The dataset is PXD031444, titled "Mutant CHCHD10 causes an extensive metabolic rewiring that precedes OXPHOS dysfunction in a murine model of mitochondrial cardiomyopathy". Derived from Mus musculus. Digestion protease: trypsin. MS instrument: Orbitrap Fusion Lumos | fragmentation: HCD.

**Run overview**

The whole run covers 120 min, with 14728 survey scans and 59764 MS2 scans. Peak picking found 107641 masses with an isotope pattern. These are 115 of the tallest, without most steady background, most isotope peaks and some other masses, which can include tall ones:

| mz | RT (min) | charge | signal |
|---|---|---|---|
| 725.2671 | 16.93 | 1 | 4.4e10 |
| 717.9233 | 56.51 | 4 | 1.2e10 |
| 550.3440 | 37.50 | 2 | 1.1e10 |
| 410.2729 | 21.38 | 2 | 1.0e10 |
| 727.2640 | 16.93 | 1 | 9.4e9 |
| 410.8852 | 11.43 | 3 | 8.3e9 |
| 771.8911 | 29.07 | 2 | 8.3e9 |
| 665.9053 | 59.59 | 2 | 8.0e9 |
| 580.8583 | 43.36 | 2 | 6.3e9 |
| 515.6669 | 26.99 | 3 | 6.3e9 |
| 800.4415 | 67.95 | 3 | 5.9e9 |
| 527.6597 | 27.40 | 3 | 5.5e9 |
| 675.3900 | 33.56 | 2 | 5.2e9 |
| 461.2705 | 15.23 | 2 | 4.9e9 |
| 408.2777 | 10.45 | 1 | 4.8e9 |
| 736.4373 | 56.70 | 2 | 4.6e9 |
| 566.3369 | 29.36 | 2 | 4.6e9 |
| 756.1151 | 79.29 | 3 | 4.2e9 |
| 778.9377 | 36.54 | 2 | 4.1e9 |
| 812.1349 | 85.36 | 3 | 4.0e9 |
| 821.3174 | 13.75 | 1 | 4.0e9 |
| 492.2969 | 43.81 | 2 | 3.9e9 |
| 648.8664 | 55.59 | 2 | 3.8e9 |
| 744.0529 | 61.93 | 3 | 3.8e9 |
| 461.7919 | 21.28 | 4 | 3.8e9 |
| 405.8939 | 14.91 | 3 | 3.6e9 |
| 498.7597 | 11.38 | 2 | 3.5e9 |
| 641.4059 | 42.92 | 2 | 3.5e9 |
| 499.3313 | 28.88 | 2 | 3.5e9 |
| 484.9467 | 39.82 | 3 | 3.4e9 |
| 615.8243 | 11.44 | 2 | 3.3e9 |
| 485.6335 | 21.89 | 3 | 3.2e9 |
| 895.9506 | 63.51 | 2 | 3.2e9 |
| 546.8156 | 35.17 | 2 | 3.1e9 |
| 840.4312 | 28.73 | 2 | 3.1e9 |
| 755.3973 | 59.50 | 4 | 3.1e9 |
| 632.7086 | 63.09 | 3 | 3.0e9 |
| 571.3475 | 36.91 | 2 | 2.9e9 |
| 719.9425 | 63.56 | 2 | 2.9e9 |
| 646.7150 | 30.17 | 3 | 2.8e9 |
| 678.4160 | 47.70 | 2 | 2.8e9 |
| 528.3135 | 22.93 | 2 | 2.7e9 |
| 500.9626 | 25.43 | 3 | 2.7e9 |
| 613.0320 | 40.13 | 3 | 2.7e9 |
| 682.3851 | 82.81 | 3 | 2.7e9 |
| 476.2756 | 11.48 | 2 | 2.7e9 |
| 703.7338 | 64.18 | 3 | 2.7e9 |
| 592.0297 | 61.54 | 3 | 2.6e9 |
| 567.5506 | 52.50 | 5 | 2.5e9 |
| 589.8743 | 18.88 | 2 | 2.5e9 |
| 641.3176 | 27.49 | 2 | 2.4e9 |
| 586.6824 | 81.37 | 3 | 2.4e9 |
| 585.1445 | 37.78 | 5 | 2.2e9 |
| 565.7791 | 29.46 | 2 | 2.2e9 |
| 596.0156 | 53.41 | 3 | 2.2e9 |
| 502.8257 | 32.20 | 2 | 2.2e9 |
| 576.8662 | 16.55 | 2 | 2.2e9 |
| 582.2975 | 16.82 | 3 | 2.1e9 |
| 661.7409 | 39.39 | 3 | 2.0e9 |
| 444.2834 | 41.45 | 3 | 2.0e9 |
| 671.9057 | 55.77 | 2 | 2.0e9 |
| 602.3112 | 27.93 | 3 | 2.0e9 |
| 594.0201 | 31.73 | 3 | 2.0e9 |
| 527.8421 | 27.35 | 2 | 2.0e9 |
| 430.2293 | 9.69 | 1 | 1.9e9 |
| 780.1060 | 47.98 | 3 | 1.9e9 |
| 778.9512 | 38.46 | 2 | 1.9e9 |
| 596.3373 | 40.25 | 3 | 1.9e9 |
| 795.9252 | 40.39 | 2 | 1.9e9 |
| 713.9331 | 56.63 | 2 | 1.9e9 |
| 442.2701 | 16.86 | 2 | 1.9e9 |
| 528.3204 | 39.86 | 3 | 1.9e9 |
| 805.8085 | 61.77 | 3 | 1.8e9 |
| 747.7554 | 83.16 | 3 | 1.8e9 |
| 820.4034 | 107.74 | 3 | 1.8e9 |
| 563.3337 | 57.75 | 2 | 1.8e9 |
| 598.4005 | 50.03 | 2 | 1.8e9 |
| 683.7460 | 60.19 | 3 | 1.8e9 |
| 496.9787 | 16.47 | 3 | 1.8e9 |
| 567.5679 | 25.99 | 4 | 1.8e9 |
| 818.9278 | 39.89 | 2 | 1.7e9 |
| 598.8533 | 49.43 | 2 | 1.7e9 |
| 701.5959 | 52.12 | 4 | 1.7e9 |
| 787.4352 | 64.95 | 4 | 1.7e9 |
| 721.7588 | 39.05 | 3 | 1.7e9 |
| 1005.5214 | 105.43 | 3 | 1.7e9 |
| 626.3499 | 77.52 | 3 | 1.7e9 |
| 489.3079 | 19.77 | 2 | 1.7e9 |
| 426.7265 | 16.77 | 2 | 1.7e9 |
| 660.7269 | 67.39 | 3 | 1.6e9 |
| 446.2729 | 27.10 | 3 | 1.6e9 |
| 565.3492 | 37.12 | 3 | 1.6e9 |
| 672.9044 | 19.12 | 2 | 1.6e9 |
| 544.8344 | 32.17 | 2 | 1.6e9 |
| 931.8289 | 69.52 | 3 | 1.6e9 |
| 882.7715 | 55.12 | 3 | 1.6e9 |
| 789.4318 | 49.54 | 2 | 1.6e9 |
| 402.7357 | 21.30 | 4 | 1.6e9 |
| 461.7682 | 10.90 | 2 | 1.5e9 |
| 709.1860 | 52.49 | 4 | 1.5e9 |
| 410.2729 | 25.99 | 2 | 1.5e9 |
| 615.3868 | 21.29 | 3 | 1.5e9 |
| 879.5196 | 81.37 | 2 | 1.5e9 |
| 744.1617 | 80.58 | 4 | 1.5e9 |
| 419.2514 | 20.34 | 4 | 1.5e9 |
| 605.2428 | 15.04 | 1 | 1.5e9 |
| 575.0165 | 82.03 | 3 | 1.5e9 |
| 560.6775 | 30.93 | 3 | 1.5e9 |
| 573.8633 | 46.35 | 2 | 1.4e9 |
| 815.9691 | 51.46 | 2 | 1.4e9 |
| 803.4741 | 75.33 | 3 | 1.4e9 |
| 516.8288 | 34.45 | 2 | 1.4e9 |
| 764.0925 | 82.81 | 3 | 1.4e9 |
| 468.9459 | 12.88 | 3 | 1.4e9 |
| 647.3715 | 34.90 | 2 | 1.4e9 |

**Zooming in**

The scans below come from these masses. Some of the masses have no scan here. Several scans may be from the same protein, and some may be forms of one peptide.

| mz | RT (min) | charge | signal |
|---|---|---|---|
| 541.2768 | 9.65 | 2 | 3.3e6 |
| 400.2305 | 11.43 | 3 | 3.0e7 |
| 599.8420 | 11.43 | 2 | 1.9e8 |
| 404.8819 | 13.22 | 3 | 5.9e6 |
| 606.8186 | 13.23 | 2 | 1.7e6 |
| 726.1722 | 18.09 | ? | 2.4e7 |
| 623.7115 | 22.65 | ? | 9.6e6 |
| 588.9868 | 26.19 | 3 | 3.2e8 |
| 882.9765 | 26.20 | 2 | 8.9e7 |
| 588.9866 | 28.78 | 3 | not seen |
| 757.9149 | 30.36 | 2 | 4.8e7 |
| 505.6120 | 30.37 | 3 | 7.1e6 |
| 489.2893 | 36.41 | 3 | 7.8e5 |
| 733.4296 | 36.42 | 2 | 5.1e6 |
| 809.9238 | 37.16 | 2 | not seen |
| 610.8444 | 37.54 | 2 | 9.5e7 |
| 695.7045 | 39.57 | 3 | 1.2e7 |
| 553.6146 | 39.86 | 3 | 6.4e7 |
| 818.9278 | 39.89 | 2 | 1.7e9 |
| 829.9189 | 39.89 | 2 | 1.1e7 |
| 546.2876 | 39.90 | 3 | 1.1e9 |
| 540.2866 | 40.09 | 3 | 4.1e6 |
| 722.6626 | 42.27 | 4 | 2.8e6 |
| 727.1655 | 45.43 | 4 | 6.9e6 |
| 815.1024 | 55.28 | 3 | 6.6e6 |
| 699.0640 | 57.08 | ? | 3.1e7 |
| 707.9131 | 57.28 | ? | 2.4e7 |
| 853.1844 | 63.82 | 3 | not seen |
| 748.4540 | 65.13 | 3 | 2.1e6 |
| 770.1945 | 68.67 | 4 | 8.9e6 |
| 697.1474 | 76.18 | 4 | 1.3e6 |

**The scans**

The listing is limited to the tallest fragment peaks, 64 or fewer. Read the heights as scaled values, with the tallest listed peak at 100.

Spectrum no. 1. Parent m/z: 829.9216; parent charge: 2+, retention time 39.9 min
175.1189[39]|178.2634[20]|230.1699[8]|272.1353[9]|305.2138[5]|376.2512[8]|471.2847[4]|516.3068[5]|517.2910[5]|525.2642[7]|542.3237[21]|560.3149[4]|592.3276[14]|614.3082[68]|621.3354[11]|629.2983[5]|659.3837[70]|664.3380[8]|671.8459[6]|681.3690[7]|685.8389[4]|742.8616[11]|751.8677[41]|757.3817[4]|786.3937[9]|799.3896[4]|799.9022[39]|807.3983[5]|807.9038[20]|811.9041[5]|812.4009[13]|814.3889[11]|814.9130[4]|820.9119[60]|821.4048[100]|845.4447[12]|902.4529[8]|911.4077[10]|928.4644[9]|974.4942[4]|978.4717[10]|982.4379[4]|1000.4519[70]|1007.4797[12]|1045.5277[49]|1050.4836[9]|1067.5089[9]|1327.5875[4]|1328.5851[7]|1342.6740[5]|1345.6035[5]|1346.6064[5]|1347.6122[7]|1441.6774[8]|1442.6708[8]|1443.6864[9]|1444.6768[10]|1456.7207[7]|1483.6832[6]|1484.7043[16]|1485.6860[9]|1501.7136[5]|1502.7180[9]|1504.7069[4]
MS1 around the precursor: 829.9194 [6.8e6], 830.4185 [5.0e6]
Hits:
1) (+304.21)-ATDAEADVASLNR + a sodium ion in place of a proton (+21.982 Da) (site open): very likely
Protein: Tropomyosin alpha-1 chain (Tpm1, P58771) (or a close relative)
Matched peaks: 175.1189 = y1; 272.1353 = y2-NH3; 305.2138 = cleaved tag; 376.2512 = b1; 560.3149 = y5; 614.3082 = b3; 659.3837 = y6; 757.3817 = y7-NH3; 786.3937 = a5; 814.3889 = b5; 820.9119 = prec-H2O++; 821.4048 = prec-NH3++; 845.4447 = y8; 974.4942 = y9; 982.4379 = b7-H2O; 1000.4519 = b7; 1045.5277 = y10; 1456.7207 = a12; 1484.7043 = b12

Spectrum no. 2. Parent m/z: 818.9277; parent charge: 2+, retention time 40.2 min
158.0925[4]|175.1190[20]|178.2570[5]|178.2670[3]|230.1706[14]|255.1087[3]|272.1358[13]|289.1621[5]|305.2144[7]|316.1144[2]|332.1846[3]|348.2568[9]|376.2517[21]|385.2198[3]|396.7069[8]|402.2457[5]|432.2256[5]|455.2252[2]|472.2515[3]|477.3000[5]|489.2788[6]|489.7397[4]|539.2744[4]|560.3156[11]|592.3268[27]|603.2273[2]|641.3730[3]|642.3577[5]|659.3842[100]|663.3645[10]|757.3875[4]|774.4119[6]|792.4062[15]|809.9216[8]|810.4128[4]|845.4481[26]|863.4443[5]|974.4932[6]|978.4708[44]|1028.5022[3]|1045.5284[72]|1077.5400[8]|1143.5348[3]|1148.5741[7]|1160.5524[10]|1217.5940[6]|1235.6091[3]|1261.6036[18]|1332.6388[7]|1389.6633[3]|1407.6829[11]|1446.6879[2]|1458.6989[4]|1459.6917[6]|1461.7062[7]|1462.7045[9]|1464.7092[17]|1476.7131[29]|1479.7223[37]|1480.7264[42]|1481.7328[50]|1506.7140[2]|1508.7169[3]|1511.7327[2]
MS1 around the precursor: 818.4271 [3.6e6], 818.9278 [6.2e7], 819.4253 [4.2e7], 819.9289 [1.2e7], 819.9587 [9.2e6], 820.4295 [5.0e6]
Compared with scan 1, this peptide measures about 21.99 Da lighter. The peaks in common include that scan's b1, y1, y5, y6, y8, y9 and y10. Moved by the same mass: scan 1's b3 to 592.3268, b5 to 792.4062, b7 to 978.4708.
Hits:
1) (+304.21)-ATDAEADVASLNR: near certain
Protein: Tropomyosin alpha-1 chain (Tpm1, P58771) (or a close relative)
Matched peaks: 158.0925 = y1-NH3; 175.1190 = y1; 272.1358 = y2-NH3; 289.1621 = y2; 305.2144 = cleaved tag; 316.1144 = DAE internal; 348.2568 = a1; 376.2517 = b1; 385.2198 = y3-NH3; 402.2457 = y3; 472.2515 = y4-NH3; 477.3000 = b2; 489.2788 = y4; 560.3156 = y5; 592.3268 = b3; 641.3730 = y6-H2O; 642.3577 = y6-NH3; 659.3842 = y6; 663.3645 = b4; 757.3875 = y7-NH3; 774.4119 = y7; 792.4062 = b5; 809.9216 = prec-H2O++; 810.4128 = prec-NH3++; 845.4481 = y8; 863.4443 = b6; 974.4932 = y9; 978.4708 = b7; 1028.5022 = y10-NH3; 1045.5284 = y10; 1077.5400 = b8; 1143.5348 = y11-NH3; 1148.5741 = b9; 1160.5524 = y11; 1217.5940 = b10-H2O; 1235.6091 = b10; 1261.6036 = y12

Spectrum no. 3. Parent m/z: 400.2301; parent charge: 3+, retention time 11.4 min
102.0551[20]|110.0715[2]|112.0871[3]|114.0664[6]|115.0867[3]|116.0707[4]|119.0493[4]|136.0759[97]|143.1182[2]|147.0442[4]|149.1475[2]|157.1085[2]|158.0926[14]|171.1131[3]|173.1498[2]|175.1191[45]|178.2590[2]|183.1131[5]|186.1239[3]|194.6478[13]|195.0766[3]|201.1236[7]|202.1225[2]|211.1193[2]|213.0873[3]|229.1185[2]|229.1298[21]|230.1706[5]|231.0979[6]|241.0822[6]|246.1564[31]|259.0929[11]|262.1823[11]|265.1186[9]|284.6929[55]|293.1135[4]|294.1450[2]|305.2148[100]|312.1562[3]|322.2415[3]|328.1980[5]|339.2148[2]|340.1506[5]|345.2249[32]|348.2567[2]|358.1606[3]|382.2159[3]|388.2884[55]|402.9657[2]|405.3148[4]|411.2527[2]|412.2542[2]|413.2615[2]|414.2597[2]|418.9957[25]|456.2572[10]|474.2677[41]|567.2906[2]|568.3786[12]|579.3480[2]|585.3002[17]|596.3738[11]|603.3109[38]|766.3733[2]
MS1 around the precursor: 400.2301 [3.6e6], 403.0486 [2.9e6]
Hits:
1) K(+304.21)YEEVAR: very likely
2) (+304.21)-KYEEVAR: long shot
Protein: Tropomyosin alpha-1 chain (Tpm1, P58771) (or a close relative)
Matched peaks for the first candidate: 102.0551 = Imm-E; 112.0871 = Imm-R-NH3; 136.0759 = Imm-Y; 143.1182 = VA-CO internal; 157.1085 = y1-H2O; 158.0926 = y1-NH3; 171.1131 = VA internal; 175.1191 = y1; 201.1236 = EV-CO internal; 229.1185 = EV internal; 229.1298 = y2-NH3; 231.0979 = EE-CO internal; 241.0822 = EE-H2O internal; 246.1564 = y2; 259.0929 = EE internal; 265.1186 = YE-CO internal; 293.1135 = YE internal; 305.2148 = cleaved tag; 328.1980 = y3-NH3; 340.1506 = EEV-H2O internal; 345.2249 = y3; 358.1606 = EEV internal; 405.3148 = a1; 456.2572 = y4-H2O; 474.2677 = y4; 568.3786 = a2; 579.3480 = b2-NH3; 585.3002 = y5-H2O; 596.3738 = b2; 603.3109 = y5; 766.3733 = y6

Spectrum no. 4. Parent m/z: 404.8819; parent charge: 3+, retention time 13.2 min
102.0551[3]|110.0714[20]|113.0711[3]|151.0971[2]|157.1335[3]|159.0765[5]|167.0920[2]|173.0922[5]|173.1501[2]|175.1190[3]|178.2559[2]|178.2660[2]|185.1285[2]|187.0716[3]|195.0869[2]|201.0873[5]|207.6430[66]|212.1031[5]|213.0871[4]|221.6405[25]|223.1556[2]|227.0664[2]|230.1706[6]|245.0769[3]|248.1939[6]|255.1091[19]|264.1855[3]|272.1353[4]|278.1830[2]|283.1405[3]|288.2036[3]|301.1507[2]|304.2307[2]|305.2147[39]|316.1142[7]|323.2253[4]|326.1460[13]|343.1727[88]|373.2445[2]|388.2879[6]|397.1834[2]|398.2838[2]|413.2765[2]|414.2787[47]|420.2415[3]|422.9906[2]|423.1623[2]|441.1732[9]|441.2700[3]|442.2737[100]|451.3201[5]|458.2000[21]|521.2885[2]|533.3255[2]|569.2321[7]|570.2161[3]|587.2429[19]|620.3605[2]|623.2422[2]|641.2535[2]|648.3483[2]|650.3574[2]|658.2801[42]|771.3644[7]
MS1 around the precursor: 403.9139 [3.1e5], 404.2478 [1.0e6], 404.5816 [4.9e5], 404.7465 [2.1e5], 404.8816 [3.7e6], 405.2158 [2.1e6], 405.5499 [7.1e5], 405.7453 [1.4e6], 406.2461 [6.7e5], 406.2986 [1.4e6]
Hits:
1) (+304.21)-HIAEDAD(-18.01)R: very likely
Protein: Tropomyosin alpha-1 chain (Tpm1, P58771)
Matched peaks: 102.0551 = Imm-E; 110.0714 = Imm-H; 157.1335 = IA-CO internal; 159.0765 = DA-CO internal; 173.0922 = AE-CO internal; 175.1190 = y1; 185.1285 = IA internal; 187.0716 = DA internal; 201.0873 = AE internal; 221.6405 = b1++; 227.0664 = ED-H2O internal; 245.0769 = ED internal; 255.1091 = y2-NH3; 272.1353 = y2; 278.1830 = b2++; 305.2147 = cleaved tag; 316.1142 = AED internal; 326.1460 = y3-NH3; 343.1727 = y3; 414.2787 = a1; 441.1732 = y4-NH3; 442.2737 = b1; 458.2000 = y4; 569.2321 = y5-H2O; 570.2161 = y5-NH3; 587.2429 = y5; 641.2535 = y6-NH3; 658.2801 = y6; 771.3644 = y7

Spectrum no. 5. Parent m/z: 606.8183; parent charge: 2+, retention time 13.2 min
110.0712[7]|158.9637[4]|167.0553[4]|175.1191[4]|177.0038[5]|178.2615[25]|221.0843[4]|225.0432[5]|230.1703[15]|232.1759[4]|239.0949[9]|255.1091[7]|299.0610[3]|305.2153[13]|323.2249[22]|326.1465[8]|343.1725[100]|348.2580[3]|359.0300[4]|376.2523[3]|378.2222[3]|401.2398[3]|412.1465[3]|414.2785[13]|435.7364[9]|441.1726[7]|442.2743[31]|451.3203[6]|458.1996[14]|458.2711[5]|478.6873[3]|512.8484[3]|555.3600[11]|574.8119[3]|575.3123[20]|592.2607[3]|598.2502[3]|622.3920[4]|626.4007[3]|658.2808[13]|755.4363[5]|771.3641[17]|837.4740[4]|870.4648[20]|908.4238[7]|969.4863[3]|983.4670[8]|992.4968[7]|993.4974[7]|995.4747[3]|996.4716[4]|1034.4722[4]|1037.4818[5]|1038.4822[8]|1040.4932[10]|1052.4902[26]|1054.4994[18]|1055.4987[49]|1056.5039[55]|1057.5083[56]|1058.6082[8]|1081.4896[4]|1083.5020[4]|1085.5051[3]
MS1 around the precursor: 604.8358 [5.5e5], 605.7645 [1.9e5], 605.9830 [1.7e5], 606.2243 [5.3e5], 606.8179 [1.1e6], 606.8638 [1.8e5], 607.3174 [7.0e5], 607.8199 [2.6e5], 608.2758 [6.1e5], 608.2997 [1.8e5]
Same neutral mass as scan 4, at another charge and at about the same time. Recurring here: scan 4's b1, y1, y3, y4, y6 and y7.
Hits:
1) (+304.21)-HIAEDAD(-18.01)R: very likely
Protein: Tropomyosin alpha-1 chain (Tpm1, P58771)
Matched peaks: 110.0712 = Imm-H; 175.1191 = y1; 255.1091 = y2-NH3; 305.2153 = cleaved tag; 326.1465 = y3-NH3; 343.1725 = y3; 378.2222 = b4++; 414.2785 = a1; 435.7364 = b5++; 441.1726 = y4-NH3; 442.2743 = b1; 458.1996 = y4; 555.3600 = b2; 626.4007 = b3; 658.2808 = y6; 755.4363 = b4; 771.3641 = y7; 870.4648 = b5

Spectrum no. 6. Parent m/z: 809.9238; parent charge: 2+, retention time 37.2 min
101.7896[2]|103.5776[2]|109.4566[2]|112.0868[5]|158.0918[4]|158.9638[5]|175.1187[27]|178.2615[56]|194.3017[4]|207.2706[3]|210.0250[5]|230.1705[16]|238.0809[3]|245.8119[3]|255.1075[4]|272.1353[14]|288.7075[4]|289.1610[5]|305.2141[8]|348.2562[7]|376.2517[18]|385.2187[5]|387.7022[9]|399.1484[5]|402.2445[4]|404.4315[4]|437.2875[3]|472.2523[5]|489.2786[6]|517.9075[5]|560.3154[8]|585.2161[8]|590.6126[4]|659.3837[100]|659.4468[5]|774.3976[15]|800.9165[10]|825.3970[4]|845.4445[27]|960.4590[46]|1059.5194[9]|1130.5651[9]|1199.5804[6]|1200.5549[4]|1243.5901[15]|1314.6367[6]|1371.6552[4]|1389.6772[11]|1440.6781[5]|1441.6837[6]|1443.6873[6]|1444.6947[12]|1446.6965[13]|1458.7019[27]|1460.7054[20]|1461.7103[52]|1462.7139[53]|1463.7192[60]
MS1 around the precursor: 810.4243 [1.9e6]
Hits:
1) (+304.21)-ATD(-18.01)AEADVASLNR: toss-up
2) (+304.21)-ATDAE(-18.01)ADVASLNR: long shot
3) (+304.21)-AT(-18.01)DAEADVASLNR: long shot
Protein: Tropomyosin alpha-1 chain (Tpm1, P58771) (or a close relative)
Matched peaks for the first candidate: 112.0868 = Imm-R-NH3; 158.0918 = y1-NH3; 175.1187 = y1; 272.1353 = y2-NH3; 289.1610 = y2; 305.2141 = cleaved tag; 348.2562 = a1; 376.2517 = b1; 385.2187 = y3-NH3; 399.1484 = TD(-18.01)AE internal; 402.2445 = y3; 472.2523 = y4-NH3; 489.2786 = y4; 560.3154 = y5; 659.3837 = y6; 774.3976 = b5; 800.9165 = prec-H2O++; 960.4590 = b7; 1059.5194 = b8; 1130.5651 = b9; 1199.5804 = b10-H2O; 1243.5901 = y12

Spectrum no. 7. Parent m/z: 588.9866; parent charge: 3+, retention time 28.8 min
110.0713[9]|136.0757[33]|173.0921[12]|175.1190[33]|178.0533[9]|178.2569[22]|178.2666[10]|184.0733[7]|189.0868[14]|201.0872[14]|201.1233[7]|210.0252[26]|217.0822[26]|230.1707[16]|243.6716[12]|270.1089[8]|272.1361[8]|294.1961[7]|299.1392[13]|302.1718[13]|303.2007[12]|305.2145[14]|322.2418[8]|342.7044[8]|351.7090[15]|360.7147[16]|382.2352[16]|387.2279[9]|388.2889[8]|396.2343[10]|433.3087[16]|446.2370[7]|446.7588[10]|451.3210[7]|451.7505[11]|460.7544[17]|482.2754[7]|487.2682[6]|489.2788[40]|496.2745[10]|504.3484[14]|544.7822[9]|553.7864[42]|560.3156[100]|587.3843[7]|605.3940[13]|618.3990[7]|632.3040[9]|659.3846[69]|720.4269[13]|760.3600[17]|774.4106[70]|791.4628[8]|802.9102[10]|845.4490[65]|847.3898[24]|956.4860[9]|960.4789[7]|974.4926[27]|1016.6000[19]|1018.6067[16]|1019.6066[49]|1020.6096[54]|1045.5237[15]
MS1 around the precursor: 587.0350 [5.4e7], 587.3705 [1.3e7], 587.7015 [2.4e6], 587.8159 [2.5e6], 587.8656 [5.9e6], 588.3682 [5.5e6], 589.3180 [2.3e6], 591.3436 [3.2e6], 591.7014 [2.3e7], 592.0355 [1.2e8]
Against scan 2, the neutral mass is about 128.10 Da heavier. The peaks in common include that scan's y1, y4, y5, y6, y7, y8, y9 and y10. Shifted by that mass: that scan's b1 to 504.3484 (b2 here), b2 to 605.3940 (b3 here), b3 to 720.4269 (b4 here), b4 to 791.4628 (b5 here).
Hits:
1) K(+304.21)ATDAEADVASLNR: likely
2) (+304.21)-KATDAEADVASLNR: long shot
Protein: Tropomyosin alpha-1 chain (Tpm1, P58771) (or a close relative)
Matched peaks for the first candidate: 173.0921 = AT internal; 175.1190 = y1; 189.0868 = TD-CO internal; 201.0872 = AE internal; 201.1233 = SL internal; 217.0822 = TD internal; 243.6716 = b2-H2O++; 272.1361 = y2-NH3; 294.1961 = b3-H2O++; 303.2007 = b3++; 305.2145 = cleaved tag; 351.7090 = b4-H2O++; 360.7147 = b4++; 387.2279 = b5-H2O++; 396.2343 = b5++; 451.7505 = b6-H2O++; 460.7544 = b6++; 487.2682 = b7-H2O++; 489.2788 = y4; 496.2745 = b7++; 504.3484 = b2; 544.7822 = b8-H2O++; 553.7864 = b8++; 560.3156 = y5; 587.3843 = b3-H2O; 605.3940 = b3; 659.3846 = y6; 720.4269 = b4; 774.4106 = y7; 791.4628 = b5; 845.4490 = y8; 956.4860 = y9-H2O; 974.4926 = y9; 1045.5237 = y10

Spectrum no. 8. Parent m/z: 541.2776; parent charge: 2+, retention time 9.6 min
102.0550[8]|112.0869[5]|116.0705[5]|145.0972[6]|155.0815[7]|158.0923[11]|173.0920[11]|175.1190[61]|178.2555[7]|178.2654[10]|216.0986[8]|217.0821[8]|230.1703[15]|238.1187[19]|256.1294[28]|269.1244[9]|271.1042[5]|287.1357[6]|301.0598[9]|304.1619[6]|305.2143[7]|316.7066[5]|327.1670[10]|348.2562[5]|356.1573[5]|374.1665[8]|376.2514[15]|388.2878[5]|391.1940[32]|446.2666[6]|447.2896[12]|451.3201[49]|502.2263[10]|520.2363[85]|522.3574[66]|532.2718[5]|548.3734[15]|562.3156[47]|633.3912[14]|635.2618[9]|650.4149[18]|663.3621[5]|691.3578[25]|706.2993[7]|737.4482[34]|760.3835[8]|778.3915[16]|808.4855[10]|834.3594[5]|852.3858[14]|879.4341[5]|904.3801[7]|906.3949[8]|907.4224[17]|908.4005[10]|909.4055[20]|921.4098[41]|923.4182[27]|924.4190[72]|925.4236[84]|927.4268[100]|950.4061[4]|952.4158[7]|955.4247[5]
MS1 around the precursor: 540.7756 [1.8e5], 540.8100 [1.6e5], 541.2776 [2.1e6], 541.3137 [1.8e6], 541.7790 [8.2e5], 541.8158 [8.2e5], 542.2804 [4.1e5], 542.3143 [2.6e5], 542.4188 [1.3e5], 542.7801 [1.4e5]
Hits:
1) (+304.21)-AADESER: near certain
Protein: Tropomyosin alpha-1 chain (Tpm1, P58771) (or a close relative)
Matched peaks: 102.0550 = Imm-E; 112.0869 = Imm-R-NH3; 158.0923 = y1-NH3; 175.1190 = y1; 287.1357 = y2-NH3; 304.1619 = y2; 305.2143 = cleaved tag; 348.2562 = a1; 374.1665 = y3-NH3; 376.2514 = b1; 391.1940 = y3; 447.2896 = b2; 502.2263 = y4-H2O; 520.2363 = y4; 532.2718 = prec-H2O++; 562.3156 = b3; 635.2618 = y5; 663.3621 = a4; 691.3578 = b4; 706.2993 = y6; 760.3835 = b5-H2O; 778.3915 = b5

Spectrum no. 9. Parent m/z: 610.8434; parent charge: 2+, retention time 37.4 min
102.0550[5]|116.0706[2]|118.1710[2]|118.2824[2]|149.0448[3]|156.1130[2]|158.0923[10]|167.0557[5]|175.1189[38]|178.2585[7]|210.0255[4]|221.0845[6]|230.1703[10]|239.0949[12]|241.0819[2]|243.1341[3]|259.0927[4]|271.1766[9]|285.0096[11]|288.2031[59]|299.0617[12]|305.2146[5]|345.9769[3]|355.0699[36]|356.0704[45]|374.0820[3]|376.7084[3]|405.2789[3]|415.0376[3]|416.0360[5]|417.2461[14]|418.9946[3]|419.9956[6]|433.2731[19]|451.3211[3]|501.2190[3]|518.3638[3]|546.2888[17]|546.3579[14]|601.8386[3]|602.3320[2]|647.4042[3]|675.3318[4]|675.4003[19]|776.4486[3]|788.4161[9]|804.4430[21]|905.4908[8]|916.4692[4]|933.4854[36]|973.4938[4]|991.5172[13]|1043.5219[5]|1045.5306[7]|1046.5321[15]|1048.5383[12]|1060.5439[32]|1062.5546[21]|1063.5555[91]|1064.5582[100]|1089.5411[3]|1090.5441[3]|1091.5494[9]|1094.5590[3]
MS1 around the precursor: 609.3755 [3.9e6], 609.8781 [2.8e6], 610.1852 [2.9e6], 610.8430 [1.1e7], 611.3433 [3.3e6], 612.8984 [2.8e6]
Hits:
1) (+304.21)-QLEEELR: near certain
Protein: a variant or close relative of Tropomyosin alpha-1 chain (Tpm1, P58771)
Matched peaks: 102.0550 = Imm-E; 158.0923 = y1-NH3; 175.1189 = y1; 271.1766 = y2-NH3; 288.2031 = y2; 305.2146 = cleaved tag; 405.2789 = a1; 417.2461 = y3; 433.2731 = b1; 501.2190 = LEEE internal; 518.3638 = a2; 546.2888 = y4; 546.3579 = b2; 601.8386 = prec-H2O++; 602.3320 = prec-NH3++; 647.4042 = a3; 675.3318 = y5; 675.4003 = b3; 776.4486 = a4; 788.4161 = y6; 804.4430 = b4; 905.4908 = a5; 933.4854 = b5

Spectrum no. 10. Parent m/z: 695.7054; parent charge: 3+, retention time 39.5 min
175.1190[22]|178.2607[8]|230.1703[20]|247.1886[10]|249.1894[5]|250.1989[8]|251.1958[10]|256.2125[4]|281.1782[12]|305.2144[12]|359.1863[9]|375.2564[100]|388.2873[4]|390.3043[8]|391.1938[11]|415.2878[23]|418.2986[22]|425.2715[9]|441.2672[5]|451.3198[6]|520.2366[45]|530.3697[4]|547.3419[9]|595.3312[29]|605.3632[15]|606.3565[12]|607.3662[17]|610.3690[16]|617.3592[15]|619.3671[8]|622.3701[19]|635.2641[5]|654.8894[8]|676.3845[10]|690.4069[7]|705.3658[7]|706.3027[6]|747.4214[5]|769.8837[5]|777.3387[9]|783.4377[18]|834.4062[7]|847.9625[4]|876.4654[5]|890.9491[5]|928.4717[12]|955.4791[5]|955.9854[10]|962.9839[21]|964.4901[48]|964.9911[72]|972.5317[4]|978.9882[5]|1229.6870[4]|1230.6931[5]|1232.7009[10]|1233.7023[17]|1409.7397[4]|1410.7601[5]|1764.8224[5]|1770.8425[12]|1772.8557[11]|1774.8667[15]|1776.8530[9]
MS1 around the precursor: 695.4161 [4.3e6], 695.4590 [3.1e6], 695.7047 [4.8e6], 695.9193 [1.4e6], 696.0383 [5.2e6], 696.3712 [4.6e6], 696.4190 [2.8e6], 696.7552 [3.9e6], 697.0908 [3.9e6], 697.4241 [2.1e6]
Against scan 8, the neutral mass is about 1003.55 Da heavier. The peaks in common include that scan's y1, y3, y4, y5 and y6.
Hits:
1) (+304.21)-LEEAEK(+304.21)AADESER: near certain
Protein: Tropomyosin alpha-1 chain (Tpm1, P58771) (or a close relative)
Matched peaks: 175.1190 = y1; 305.2144 = cleaved tag; 390.3043 = a1; 391.1938 = y3; 418.2986 = b1; 520.2366 = y4; 547.3419 = b2; 635.2641 = y5; 654.8894 = b6++; 676.3845 = b3; 690.4069 = b7++; 705.3658 = y10++; 706.3027 = y6; 747.4214 = b4; 769.8837 = y11++; 777.3387 = y7; 783.4377 = b9++; 834.4062 = y12++; 847.9625 = b10++; 876.4654 = b5

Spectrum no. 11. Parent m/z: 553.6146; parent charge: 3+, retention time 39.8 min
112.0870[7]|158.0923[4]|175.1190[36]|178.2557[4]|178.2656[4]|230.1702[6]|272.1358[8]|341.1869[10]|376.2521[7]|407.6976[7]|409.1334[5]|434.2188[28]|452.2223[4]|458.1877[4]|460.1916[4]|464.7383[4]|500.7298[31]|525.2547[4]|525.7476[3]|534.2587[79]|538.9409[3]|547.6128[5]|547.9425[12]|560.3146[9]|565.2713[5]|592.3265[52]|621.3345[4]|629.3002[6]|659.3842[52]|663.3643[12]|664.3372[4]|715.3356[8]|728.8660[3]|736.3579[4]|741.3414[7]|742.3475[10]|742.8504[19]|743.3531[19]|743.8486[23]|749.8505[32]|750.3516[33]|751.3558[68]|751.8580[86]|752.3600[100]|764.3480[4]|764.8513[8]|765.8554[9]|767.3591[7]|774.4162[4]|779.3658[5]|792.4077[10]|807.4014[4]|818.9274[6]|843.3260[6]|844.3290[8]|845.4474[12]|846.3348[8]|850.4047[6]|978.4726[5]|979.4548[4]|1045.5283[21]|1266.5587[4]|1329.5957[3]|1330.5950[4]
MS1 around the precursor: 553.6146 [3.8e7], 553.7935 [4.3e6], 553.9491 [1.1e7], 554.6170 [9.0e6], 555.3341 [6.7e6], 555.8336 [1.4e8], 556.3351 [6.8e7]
The same neutral mass as scan 1, in a different charge state and at about the same time. A modification may sit on another residue here, which would move the fragments between the two sites. The peaks in common include scan 1's b1, y1, y5 and y6.
Hits:
1) (+304.21)-ATDAEADVASLNR, carrying a sodium ion in place of a proton (+21.982 Da) at an undetermined site: very likely
Protein: Tropomyosin alpha-1 chain (Tpm1, P58771) (or a close relative)
Matched peaks: 112.0870 = Imm-R-NH3; 158.0923 = y1-NH3; 175.1190 = y1; 272.1358 = y2-NH3; 376.2521 = b1; 409.1334 = AEAD(+21.98) internal; 434.2188 = y8++; 525.2547 = y10-H2O++; 525.7476 = y10-NH3++; 534.2587 = y10++; 547.6128 = prec-H2O+++; 547.9425 = prec-NH3+++; 560.3146 = y5; 592.3265 = b3; 659.3842 = y6; 663.3643 = b4; 779.3658 = y7-NH3; 792.4077 = b5; 850.4047 = y8-NH3; 979.4548 = y9-NH3; 1266.5587 = y12-NH3

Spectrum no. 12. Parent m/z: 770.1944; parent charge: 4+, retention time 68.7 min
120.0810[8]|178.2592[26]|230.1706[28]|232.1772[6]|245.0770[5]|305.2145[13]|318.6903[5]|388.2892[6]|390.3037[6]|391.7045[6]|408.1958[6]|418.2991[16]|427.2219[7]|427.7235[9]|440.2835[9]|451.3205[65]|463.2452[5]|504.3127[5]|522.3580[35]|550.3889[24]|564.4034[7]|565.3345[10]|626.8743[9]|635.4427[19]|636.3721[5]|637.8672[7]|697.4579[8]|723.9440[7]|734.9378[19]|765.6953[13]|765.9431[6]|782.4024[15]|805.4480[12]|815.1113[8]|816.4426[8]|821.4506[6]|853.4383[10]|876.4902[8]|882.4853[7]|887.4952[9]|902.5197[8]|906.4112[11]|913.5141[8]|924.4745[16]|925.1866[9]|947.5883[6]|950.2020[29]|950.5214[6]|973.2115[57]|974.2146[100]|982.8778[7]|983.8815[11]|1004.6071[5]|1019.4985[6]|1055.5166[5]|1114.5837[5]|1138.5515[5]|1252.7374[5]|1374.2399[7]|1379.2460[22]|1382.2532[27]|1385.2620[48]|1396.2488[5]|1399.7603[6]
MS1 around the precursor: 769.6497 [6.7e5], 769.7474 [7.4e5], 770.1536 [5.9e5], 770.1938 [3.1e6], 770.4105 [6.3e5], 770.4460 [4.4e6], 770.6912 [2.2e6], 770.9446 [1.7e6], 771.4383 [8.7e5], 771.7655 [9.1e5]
Hits:
1) (+304.21)-LK(+304.21)GTEDELDK(+304.21)YSEALK(+304.21) plus a sodium ion in place of a proton (+21.982 Da), site not determined: toss-up
Protein: Tropomyosin alpha-1 chain (Tpm1, P58771) (or a close relative), if the peptide is right
Matched peaks: 305.2145 = cleaved tag; 390.3037 = a1; 418.2991 = b1; 451.3205 = y1; 564.4034 = y2; 626.8743 = b6++; 635.4427 = y3; 723.9440 = y7++; 765.6953 = prec-H2O++++; 765.9431 = prec-NH3++++; 815.1113 = b13+++; 816.4426 = b9++; 876.4902 = b15+++; 887.4952 = y15+++; 913.5141 = y10++; 1114.5837 = y14++; 1252.7374 = b6

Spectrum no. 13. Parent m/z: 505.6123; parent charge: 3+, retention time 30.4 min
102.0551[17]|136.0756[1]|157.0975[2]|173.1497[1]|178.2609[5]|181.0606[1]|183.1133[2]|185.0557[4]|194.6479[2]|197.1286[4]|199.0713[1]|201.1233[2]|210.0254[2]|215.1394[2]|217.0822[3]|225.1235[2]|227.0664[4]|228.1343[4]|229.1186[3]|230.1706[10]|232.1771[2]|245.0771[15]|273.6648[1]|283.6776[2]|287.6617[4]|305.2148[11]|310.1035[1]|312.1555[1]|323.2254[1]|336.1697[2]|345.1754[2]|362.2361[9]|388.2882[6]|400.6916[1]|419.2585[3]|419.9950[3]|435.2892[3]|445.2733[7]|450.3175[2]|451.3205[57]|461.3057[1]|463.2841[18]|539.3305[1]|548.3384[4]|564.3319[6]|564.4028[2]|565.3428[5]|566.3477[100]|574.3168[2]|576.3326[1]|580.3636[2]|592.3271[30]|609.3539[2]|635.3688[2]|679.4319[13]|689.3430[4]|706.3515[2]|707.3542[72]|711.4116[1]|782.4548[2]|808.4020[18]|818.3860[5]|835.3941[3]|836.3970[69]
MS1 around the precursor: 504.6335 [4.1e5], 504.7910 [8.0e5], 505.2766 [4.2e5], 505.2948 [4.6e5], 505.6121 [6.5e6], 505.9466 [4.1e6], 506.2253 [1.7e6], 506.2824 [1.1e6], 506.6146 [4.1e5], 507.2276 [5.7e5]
Hits:
1) (+304.21)-GTEDELDK(+304.21): near certain
Protein: Tropomyosin alpha-1 chain (Tpm1, P58771) (or a close relative)
Matched peaks: 102.0551 = Imm-E; 201.1233 = LD-CO internal; 217.0822 = ED-CO internal; 227.0664 = ED-H2O internal; 229.1186 = LD internal; 245.0771 = ED internal; 283.6776 = y2++; 305.2148 = cleaved tag; 362.2361 = b1; 435.2892 = a2; 445.2733 = b2-H2O; 451.3205 = y1; 463.2841 = b2; 548.3384 = y2-H2O; 564.3319 = a3; 566.3477 = y2; 574.3168 = b3-H2O; 592.3271 = b3; 679.4319 = y3; 689.3430 = b4-H2O; 707.3542 = b4; 808.4020 = a5; 818.3860 = b5-H2O; 836.3970 = b5

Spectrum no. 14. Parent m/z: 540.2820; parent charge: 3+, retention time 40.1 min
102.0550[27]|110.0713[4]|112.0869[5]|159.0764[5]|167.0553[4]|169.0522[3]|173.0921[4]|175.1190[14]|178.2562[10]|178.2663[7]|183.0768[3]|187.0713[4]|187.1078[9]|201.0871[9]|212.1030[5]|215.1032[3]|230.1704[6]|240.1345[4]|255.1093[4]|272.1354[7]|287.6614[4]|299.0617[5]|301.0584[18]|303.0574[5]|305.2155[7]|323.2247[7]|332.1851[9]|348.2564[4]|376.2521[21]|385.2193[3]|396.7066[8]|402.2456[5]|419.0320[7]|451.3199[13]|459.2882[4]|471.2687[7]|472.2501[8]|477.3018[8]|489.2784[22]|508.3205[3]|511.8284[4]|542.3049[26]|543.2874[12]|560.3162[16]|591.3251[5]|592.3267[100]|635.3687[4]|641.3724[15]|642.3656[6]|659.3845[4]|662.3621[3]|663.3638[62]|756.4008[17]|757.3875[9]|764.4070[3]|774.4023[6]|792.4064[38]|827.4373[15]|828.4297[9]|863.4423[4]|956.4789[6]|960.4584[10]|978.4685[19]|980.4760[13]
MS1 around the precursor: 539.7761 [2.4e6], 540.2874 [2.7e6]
Hits: unassigned

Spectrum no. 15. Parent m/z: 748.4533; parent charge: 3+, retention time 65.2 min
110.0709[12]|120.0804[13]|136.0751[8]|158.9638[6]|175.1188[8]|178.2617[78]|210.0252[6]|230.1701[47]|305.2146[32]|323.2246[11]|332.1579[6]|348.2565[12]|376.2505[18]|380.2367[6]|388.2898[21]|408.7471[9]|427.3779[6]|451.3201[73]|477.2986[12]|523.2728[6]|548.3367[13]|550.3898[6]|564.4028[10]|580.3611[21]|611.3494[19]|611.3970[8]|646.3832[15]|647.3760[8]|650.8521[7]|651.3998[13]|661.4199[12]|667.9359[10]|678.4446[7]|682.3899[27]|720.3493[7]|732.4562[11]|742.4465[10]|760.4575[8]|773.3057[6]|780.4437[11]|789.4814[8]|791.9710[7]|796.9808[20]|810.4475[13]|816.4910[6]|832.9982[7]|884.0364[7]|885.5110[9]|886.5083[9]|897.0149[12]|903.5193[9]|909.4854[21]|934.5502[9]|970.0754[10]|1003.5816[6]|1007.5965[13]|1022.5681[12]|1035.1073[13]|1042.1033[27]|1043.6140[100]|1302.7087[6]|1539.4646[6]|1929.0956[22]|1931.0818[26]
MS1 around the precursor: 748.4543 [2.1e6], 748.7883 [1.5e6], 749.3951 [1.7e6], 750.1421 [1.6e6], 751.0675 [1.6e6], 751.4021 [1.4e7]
Hits:
1) (+304.21)-ATALQK(+304.21)LEEAEK(+304.21): near certain
Protein: Tropomyosin alpha-1 chain (Tpm1, P58771) (or a close relative)
Matched peaks: 305.2146 = cleaved tag; 348.2565 = a1; 376.2505 = b1; 451.3201 = y1; 477.2986 = b2; 548.3367 = b3; 580.3611 = y2; 611.3970 = b6++; 651.3998 = y3; 661.4199 = b4; 667.9359 = b7++; 732.4562 = b8++; 742.4465 = prec-H2O+++; 780.4437 = y4; 789.4814 = b5; 791.9710 = y8++; 796.9808 = b9++; 884.0364 = y10++; 897.0149 = b11++; 909.4854 = y5; 934.5502 = y11++; 1022.5681 = y6

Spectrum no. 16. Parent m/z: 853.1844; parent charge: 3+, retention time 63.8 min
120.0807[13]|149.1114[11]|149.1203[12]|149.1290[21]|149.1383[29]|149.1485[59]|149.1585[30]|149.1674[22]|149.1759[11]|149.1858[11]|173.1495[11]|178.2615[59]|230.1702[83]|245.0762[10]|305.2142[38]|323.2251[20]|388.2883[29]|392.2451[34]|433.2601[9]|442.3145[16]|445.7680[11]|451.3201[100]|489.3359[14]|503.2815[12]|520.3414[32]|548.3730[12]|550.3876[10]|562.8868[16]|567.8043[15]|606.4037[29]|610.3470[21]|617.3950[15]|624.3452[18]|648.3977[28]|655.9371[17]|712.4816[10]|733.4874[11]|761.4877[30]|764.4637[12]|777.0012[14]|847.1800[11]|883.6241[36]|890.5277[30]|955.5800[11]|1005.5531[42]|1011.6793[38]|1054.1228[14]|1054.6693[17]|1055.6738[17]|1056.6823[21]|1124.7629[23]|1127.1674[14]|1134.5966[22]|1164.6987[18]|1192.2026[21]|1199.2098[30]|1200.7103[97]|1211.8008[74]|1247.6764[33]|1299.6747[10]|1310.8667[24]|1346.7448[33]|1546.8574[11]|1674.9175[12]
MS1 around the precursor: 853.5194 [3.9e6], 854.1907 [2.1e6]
Hits:
1) SK(+304.21)QLEDELVSLQK(+304.21)K(+304.21): near certain
Protein: Tropomyosin alpha-1 chain (Tpm1, P58771)
Matched peaks: 245.0762 = ED internal; 305.2142 = cleaved tag; 442.3145 = y2++; 445.7680 = b5++; 451.3201 = y1; 503.2815 = b6++; 520.3414 = b2; 562.8868 = y4++; 567.8043 = b7++; 606.4037 = y5++; 624.3452 = b8++; 648.3977 = b3; 655.9371 = y6++; 712.4816 = y7++; 733.4874 = a4; 761.4877 = b4; 777.0012 = y8++; 847.1800 = prec-H2O+++; 883.6241 = y2; 890.5277 = b5; 955.5800 = y11++; 1005.5531 = b6; 1011.6793 = y3; 1054.1228 = b13++; 1124.7629 = y4; 1134.5966 = b7; 1211.8008 = y5; 1247.6764 = b8; 1310.8667 = y6; 1346.7448 = b9; 1546.8574 = b11; 1674.9175 = b12

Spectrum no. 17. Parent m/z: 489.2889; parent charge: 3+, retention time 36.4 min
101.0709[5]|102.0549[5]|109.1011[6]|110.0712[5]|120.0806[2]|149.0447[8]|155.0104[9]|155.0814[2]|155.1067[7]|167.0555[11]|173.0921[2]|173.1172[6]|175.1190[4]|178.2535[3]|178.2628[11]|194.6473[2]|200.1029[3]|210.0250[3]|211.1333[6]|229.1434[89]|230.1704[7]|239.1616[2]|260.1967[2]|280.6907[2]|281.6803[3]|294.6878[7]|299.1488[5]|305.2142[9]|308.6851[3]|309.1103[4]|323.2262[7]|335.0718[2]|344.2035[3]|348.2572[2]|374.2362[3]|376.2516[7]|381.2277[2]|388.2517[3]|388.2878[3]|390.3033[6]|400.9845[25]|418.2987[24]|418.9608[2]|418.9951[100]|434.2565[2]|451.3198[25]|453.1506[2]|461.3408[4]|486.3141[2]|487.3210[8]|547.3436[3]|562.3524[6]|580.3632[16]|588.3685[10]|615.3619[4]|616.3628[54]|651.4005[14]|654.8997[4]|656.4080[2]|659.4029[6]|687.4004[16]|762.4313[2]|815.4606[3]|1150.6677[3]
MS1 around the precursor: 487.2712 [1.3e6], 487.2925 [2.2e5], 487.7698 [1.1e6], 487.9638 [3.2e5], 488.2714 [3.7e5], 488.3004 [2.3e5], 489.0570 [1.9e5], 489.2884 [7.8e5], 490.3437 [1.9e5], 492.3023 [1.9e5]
Hits:
1) (+304.21)-S(-18.01)LEAQAEK(+304.21): likely
2) (+304.21)-SLE(-18.01)AQAEK(+304.21): long shot
Protein: Tropomyosin alpha-1 chain (Tpm1, P58771) (or a close relative)
Matched peaks for the first candidate: 101.0709 = Imm-Q; 102.0549 = Imm-E; 281.6803 = y2-H2O++; 305.2142 = cleaved tag; 374.2362 = b1; 381.2277 = y4-H2O++; 451.3198 = y1; 487.3210 = b2; 562.3524 = y2-H2O; 580.3632 = y2; 588.3685 = a3; 616.3628 = b3; 651.4005 = y3; 659.4029 = a4; 687.4004 = b4; 762.4313 = y4-NH3; 815.4606 = b5

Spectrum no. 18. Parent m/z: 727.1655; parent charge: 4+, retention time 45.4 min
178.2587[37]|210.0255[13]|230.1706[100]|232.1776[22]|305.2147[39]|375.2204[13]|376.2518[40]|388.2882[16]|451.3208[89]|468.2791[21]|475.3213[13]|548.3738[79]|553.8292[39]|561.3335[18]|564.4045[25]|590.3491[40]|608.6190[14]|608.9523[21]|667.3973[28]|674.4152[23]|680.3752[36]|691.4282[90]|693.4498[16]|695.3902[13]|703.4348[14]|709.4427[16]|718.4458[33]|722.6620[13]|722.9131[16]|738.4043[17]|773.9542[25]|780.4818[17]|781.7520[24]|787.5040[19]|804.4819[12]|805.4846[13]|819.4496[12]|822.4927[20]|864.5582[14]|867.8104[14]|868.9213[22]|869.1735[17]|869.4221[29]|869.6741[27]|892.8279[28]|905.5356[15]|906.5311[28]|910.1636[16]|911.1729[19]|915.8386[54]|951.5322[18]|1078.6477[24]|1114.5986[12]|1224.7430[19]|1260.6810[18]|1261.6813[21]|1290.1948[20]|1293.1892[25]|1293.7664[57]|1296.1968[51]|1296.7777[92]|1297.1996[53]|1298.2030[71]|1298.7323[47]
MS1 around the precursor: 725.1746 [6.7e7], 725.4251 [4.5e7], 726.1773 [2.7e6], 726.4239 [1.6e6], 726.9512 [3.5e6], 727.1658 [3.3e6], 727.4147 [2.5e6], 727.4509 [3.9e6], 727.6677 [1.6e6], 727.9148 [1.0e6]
Hits:
1) (+304.21)-YSQK(+304.21)EDK(+304.21)YEEEIK(+304.21): near certain
Protein: Tropomyosin alpha-1 chain (Tpm1, P58771) (or a close relative)
Matched peaks: 305.2147 = cleaved tag; 451.3208 = y1; 468.2791 = b1; 564.4045 = y2; 680.3752 = b6++; 693.4498 = y3; 695.3902 = b9+++; 722.6620 = prec-H2O++++; 722.9131 = prec-NH3++++; 738.4043 = b10+++; 773.9542 = y7++; 804.4819 = y4-H2O; 805.4846 = y4-H2O M+1; 822.4927 = y4; 951.5322 = y5; 1114.5986 = y6

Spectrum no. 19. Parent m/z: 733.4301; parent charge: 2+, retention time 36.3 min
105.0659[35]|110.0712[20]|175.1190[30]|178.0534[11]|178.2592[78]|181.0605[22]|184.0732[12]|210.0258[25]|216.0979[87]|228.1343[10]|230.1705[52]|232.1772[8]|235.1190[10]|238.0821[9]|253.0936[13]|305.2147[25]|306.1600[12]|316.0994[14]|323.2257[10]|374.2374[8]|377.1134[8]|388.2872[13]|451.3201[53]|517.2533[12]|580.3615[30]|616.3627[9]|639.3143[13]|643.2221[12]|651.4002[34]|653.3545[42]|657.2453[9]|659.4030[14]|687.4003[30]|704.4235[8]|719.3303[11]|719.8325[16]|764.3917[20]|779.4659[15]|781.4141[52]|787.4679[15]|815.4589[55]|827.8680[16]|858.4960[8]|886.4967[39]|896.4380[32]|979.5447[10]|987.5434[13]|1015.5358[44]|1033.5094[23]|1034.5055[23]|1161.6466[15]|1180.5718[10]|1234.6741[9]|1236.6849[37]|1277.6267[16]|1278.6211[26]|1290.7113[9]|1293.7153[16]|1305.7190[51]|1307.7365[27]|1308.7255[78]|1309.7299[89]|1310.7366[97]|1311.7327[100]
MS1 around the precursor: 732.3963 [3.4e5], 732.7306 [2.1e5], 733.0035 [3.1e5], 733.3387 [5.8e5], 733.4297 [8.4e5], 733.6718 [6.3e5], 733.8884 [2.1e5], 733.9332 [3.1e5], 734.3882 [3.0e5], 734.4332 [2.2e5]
Hits:
1) (+304.21)-S(-18.01)LEAQAEK(+304.21): very likely
Protein: Tropomyosin alpha-1 chain (Tpm1, P58771) (or a close relative)
Matched peaks: 305.2147 = cleaved tag; 374.2374 = b1; 451.3201 = y1; 580.3615 = y2; 616.3627 = b3; 651.4002 = y3; 659.4030 = a4; 687.4003 = b4; 779.4659 = y4; 787.4679 = a5; 815.4589 = b5; 858.4960 = a6; 886.4967 = b6; 979.5447 = y6; 987.5434 = a7; 1015.5358 = b7

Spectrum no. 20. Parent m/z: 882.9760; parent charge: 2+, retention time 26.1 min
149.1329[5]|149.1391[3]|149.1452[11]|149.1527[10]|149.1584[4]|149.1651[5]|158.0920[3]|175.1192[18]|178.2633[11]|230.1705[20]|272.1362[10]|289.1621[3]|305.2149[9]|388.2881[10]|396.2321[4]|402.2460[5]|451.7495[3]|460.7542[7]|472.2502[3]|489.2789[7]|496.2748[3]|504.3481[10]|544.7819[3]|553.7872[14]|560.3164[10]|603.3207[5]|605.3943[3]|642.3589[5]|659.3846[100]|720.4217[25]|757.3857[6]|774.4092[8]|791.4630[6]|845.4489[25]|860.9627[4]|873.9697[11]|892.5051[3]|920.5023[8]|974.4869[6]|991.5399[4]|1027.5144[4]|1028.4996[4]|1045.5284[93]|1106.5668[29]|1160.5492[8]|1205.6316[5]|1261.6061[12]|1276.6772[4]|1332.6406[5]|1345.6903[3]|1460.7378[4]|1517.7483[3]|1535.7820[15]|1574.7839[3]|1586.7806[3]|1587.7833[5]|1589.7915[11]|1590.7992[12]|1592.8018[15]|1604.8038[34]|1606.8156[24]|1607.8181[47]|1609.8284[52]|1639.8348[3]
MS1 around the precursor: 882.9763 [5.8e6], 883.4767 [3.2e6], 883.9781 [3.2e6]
Relative to scan 2, the neutral mass is about 128.10 Da heavier. The peaks in common include that scan's y5, y6, y7, y8, y9, y10, y11 and y12. Moved by the same mass: scan 2's b1 to 504.3481 (b2 here), b2 to 605.3943 (b3 here), b3 to 720.4217 (b4 here), b4 to 791.4630 (b5 here), b5 to 920.5023 (b6 here).
Hits:
1) (+304.21)-KATDAEADVASLNR: very likely
2) K(+304.21)ATDAEADVASLNR: long shot
Protein: Tropomyosin alpha-1 chain (Tpm1, P58771) (or a close relative)
Matched peaks for the first candidate: 158.0920 = y1-NH3; 175.1192 = y1; 272.1362 = y2-NH3; 289.1621 = y2; 305.2149 = cleaved tag; 402.2460 = y3; 472.2502 = y4-NH3; 489.2789 = y4; 496.2748 = b7++; 504.3481 = b2; 544.7819 = b8-H2O++; 553.7872 = b8++; 560.3164 = y5; 603.3207 = b9++; 605.3943 = b3; 642.3589 = y6-NH3; 659.3846 = y6; 720.4217 = b4; 757.3857 = y7-NH3; 774.4092 = y7; 791.4630 = b5; 845.4489 = y8; 873.9697 = prec-H2O++; 892.5051 = a6; 920.5023 = b6; 974.4869 = y9; 991.5399 = b7; 1027.5144 = y10-H2O; 1028.4996 = y10-NH3; 1045.5284 = y10; 1106.5668 = b8; 1160.5492 = y11; 1205.6316 = b9; 1261.6061 = y12; 1276.6772 = b10; 1332.6406 = y13; 1345.6903 = b11-H2O

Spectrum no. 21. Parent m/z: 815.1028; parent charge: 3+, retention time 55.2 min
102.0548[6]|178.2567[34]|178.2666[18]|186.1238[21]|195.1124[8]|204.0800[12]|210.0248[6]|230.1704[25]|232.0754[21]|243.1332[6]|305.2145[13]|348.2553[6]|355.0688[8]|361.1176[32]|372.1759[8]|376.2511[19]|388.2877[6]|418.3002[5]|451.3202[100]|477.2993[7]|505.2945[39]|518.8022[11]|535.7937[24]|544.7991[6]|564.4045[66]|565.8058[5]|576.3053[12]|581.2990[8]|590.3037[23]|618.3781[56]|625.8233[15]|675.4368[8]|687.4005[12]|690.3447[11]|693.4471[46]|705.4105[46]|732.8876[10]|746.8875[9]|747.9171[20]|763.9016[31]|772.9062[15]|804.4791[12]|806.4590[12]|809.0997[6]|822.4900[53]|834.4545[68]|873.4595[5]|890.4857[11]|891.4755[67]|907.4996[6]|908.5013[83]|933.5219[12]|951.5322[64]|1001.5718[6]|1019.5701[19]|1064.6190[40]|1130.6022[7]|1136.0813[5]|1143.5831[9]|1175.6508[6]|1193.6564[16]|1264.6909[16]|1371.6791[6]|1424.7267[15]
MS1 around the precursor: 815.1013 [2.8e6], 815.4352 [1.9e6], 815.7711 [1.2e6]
Hits:
1) AELSEGK(+304.21)C(+57.02)AELEEELK(+304.21): near certain
Protein: Tropomyosin alpha-1 chain (Tpm1, P58771)
Matched peaks: 102.0548 = Imm-E; 305.2145 = cleaved tag; 361.1176 = C(+57.02)AE internal; 372.1759 = ELE internal; 451.3202 = y1; 564.4045 = y2; 581.2990 = b8-H2O++; 590.3037 = b8++; 625.8233 = b9++; 675.4368 = y3-H2O; 690.3447 = b10++; 693.4471 = y3; 746.8875 = b11++; 804.4791 = y4-H2O; 809.0997 = prec-H2O+++; 822.4900 = y4; 933.5219 = y5-H2O; 951.5322 = y5; 1019.5701 = b7; 1064.6190 = y6; 1175.6508 = y7-H2O; 1193.6564 = y7; 1264.6909 = y8; 1424.7267 = y9

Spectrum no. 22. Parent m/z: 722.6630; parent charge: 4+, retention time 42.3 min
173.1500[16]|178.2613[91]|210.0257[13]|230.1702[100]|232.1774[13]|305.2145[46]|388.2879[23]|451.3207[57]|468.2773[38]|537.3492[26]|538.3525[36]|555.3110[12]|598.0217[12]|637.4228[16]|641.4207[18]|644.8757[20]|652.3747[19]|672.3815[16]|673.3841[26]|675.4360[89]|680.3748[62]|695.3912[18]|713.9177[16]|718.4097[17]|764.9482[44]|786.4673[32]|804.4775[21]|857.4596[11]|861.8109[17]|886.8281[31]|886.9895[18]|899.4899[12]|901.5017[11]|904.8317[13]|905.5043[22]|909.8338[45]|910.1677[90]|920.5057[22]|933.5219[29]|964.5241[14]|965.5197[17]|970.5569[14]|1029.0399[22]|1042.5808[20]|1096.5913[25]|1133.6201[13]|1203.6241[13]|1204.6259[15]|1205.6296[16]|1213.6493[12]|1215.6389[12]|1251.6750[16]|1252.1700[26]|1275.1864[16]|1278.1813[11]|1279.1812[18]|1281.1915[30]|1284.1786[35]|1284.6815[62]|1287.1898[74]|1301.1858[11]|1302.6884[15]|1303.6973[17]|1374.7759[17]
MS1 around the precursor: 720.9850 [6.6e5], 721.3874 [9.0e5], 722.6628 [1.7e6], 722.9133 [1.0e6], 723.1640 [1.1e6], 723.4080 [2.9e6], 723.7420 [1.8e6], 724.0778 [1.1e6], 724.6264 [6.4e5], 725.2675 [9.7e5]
Relative to scan 18, this peptide measures about 18.01 Da lighter. The peaks in common include that scan's b1, b6++, b9+++ and y1. Moved by the same mass, divided by the ion's charge: scan 18's y3 to 675.4360, y4 to 804.4775, y5 to 933.5219, y6 to 1096.5913, y7++ to 764.9482.
Hits:
1) (+304.21)-YSQK(+304.21)EDK(+304.21)YEEE(-18.01)IK(+304.21): likely
2) (+304.21)-YSQK(+304.21)EDK(+304.21)YEE(-18.01)EIK(+304.21): long shot
Protein: Tropomyosin alpha-1 chain (Tpm1, P58771) (or a close relative)
Matched peaks for the first candidate: 305.2145 = cleaved tag; 451.3207 = y1; 468.2773 = b1; 555.3110 = b2; 598.0217 = b7+++; 652.3747 = b8+++; 675.4360 = y3; 680.3748 = b6++; 695.3912 = b9+++; 718.4097 = prec-NH3++++; 764.9482 = y7++; 786.4673 = y4-H2O; 804.4775 = y4; 886.9895 = y9++; 933.5219 = y5; 1042.5808 = b9++; 1096.5913 = y6

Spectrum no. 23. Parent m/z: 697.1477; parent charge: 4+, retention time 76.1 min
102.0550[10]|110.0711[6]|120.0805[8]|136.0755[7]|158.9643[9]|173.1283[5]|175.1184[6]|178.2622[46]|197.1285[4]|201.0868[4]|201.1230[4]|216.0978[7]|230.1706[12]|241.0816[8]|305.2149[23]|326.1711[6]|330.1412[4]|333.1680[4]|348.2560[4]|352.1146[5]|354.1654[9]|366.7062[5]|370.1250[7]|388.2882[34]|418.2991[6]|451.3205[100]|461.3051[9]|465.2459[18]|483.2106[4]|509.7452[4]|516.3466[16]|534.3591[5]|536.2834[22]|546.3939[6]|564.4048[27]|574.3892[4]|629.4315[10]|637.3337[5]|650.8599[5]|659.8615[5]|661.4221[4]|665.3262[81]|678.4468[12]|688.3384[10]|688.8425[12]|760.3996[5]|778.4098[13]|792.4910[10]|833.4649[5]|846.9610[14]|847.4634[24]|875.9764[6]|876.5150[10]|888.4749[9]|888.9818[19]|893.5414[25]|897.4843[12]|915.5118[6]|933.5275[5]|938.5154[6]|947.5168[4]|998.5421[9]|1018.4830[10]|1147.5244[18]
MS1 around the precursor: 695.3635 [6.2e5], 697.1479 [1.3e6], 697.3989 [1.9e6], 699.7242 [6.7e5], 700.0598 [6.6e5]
Hits:
1) (+304.21)-C(+57.02)AELEE(-18.01)ELK(+304.21)TVTNNLK(+304.21): toss-up
2) (+304.21)-C(+57.02)AELE(-18.01)EELK(+304.21)TVTNNLK(+304.21): toss-up
Protein: Tropomyosin alpha-1 chain (Tpm1, P58771)
Matched peaks for the first candidate: 102.0550 = Imm-E; 173.1283 = TV-CO internal; 201.0868 = AE internal; 201.1230 = TV internal; 216.0978 = TN internal; 241.0816 = EE(-18.01) internal; 305.2149 = cleaved tag; 330.1412 = TNN internal; 352.1146 = EE(-18.01)E-H2O internal; 354.1654 = LEE(-18.01) internal; 370.1250 = EE(-18.01)E internal; 451.3205 = y1; 465.2459 = b1; 483.2106 = ELEE(-18.01) internal; 516.3466 = K(+304.21)T-H2O internal; 534.3591 = K(+304.21)T internal; 536.2834 = b2; 546.3939 = y2-H2O; 564.4048 = y2; 637.3337 = a3; 661.4221 = y3-NH3; 665.3262 = b3; 678.4468 = y3; 760.3996 = b4-H2O; 778.4098 = b4; 792.4910 = y4; 846.9610 = b9++; 847.4634 = b9++ M+1; 876.5150 = y5-NH3; 888.4749 = b10-H2O++; 888.9818 = b10-H2O++ M+1; 893.5414 = y5; 897.4843 = b10++; 1018.4830 = b6; 1147.5244 = b7

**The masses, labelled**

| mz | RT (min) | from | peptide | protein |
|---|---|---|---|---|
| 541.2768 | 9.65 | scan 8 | (+304.21)-AADESER | Tpm1 (or a close relative) |
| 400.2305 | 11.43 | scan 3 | K(+304.21)YEEVAR (site uncertain) | Tpm1 (or a close relative) |
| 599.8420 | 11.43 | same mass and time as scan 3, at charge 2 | K(+304.21)YEEVAR (site uncertain) | Tpm1 (or a close relative) |
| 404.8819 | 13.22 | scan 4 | (+304.21)-HIAEDAD(-18.01)R | Tpm1 |
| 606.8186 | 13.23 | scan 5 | (+304.21)-HIAEDAD(-18.01)R | Tpm1 |
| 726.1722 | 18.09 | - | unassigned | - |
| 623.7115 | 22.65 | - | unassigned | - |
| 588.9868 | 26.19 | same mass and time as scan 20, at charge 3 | (+304.21)-KATDAEADVASLNR (site uncertain) | Tpm1 (or a close relative) |
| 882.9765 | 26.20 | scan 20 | (+304.21)-KATDAEADVASLNR (site uncertain) | Tpm1 (or a close relative) |
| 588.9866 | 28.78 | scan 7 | K(+304.21)ATDAEADVASLNR (site uncertain) | Tpm1 (or a close relative) |
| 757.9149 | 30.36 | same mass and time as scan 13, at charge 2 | (+304.21)-GTEDELDK(+304.21) | Tpm1 (or a close relative) |
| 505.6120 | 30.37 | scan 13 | (+304.21)-GTEDELDK(+304.21) | Tpm1 (or a close relative) |
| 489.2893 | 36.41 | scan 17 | (+304.21)-S(-18.01)LEAQAEK(+304.21) (site uncertain) | Tpm1 (or a close relative) |
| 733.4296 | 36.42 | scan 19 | (+304.21)-S(-18.01)LEAQAEK(+304.21) | Tpm1 (or a close relative) |
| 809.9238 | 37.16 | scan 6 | (+304.21)-ATD(-18.01)AEADVASLNR (site uncertain) | Tpm1 (or a close relative) |
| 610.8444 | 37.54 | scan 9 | (+304.21)-QLEEELR | a variant or close relative of Tpm1 |
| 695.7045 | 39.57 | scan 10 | (+304.21)-LEEAEK(+304.21)AADESER | Tpm1 (or a close relative) |
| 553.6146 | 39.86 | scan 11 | (+304.21)-ATDAEADVASLNR plus a sodium ion in place of a proton (+21.982 Da), site not determined | Tpm1 (or a close relative) |
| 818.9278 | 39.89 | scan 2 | (+304.21)-ATDAEADVASLNR | Tpm1 (or a close relative) |
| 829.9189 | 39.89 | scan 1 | (+304.21)-ATDAEADVASLNR and a sodium ion in place of a proton (+21.982 Da), position not fixed by the fragments | Tpm1 (or a close relative) |
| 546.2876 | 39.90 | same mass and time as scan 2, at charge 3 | (+304.21)-ATDAEADVASLNR | Tpm1 (or a close relative) |
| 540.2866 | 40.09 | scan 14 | unassigned | - |
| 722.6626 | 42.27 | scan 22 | (+304.21)-YSQK(+304.21)EDK(+304.21)YEEE(-18.01)IK(+304.21) (site uncertain) | Tpm1 (or a close relative) |
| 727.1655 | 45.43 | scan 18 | (+304.21)-YSQK(+304.21)EDK(+304.21)YEEEIK(+304.21) | Tpm1 (or a close relative) |
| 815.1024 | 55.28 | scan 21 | AELSEGK(+304.21)C(+57.02)AELEEELK(+304.21) | Tpm1 |
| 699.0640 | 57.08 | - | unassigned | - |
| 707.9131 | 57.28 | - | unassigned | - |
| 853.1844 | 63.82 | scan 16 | SK(+304.21)QLEDELVSLQK(+304.21)K(+304.21) | Tpm1 |
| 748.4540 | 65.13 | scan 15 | (+304.21)-ATALQK(+304.21)LEEAEK(+304.21) | Tpm1 (or a close relative) |
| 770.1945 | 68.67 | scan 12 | (+304.21)-LK(+304.21)GTEDELDK(+304.21)YSEALK(+304.21), carrying a sodium ion in place of a proton (+21.982 Da) at an undetermined site (only a guess) | Tpm1 (or a close relative), if the peptide is right |
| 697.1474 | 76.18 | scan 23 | (+304.21)-C(+57.02)AELEE(-18.01)ELK(+304.21)TVTNNLK(+304.21) (site uncertain) | Tpm1 |

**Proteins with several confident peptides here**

- Scans 1, 2, 3, 4, 5, 6, 7, 8, 9, 10, 11, 13, 15, 16, 17, 18, 19, 20, 21, 22 and 23: 14 peptides of Tropomyosin alpha-1 chain (Tpm1, P58771) or of its close relatives. Scan 12 may belong here too.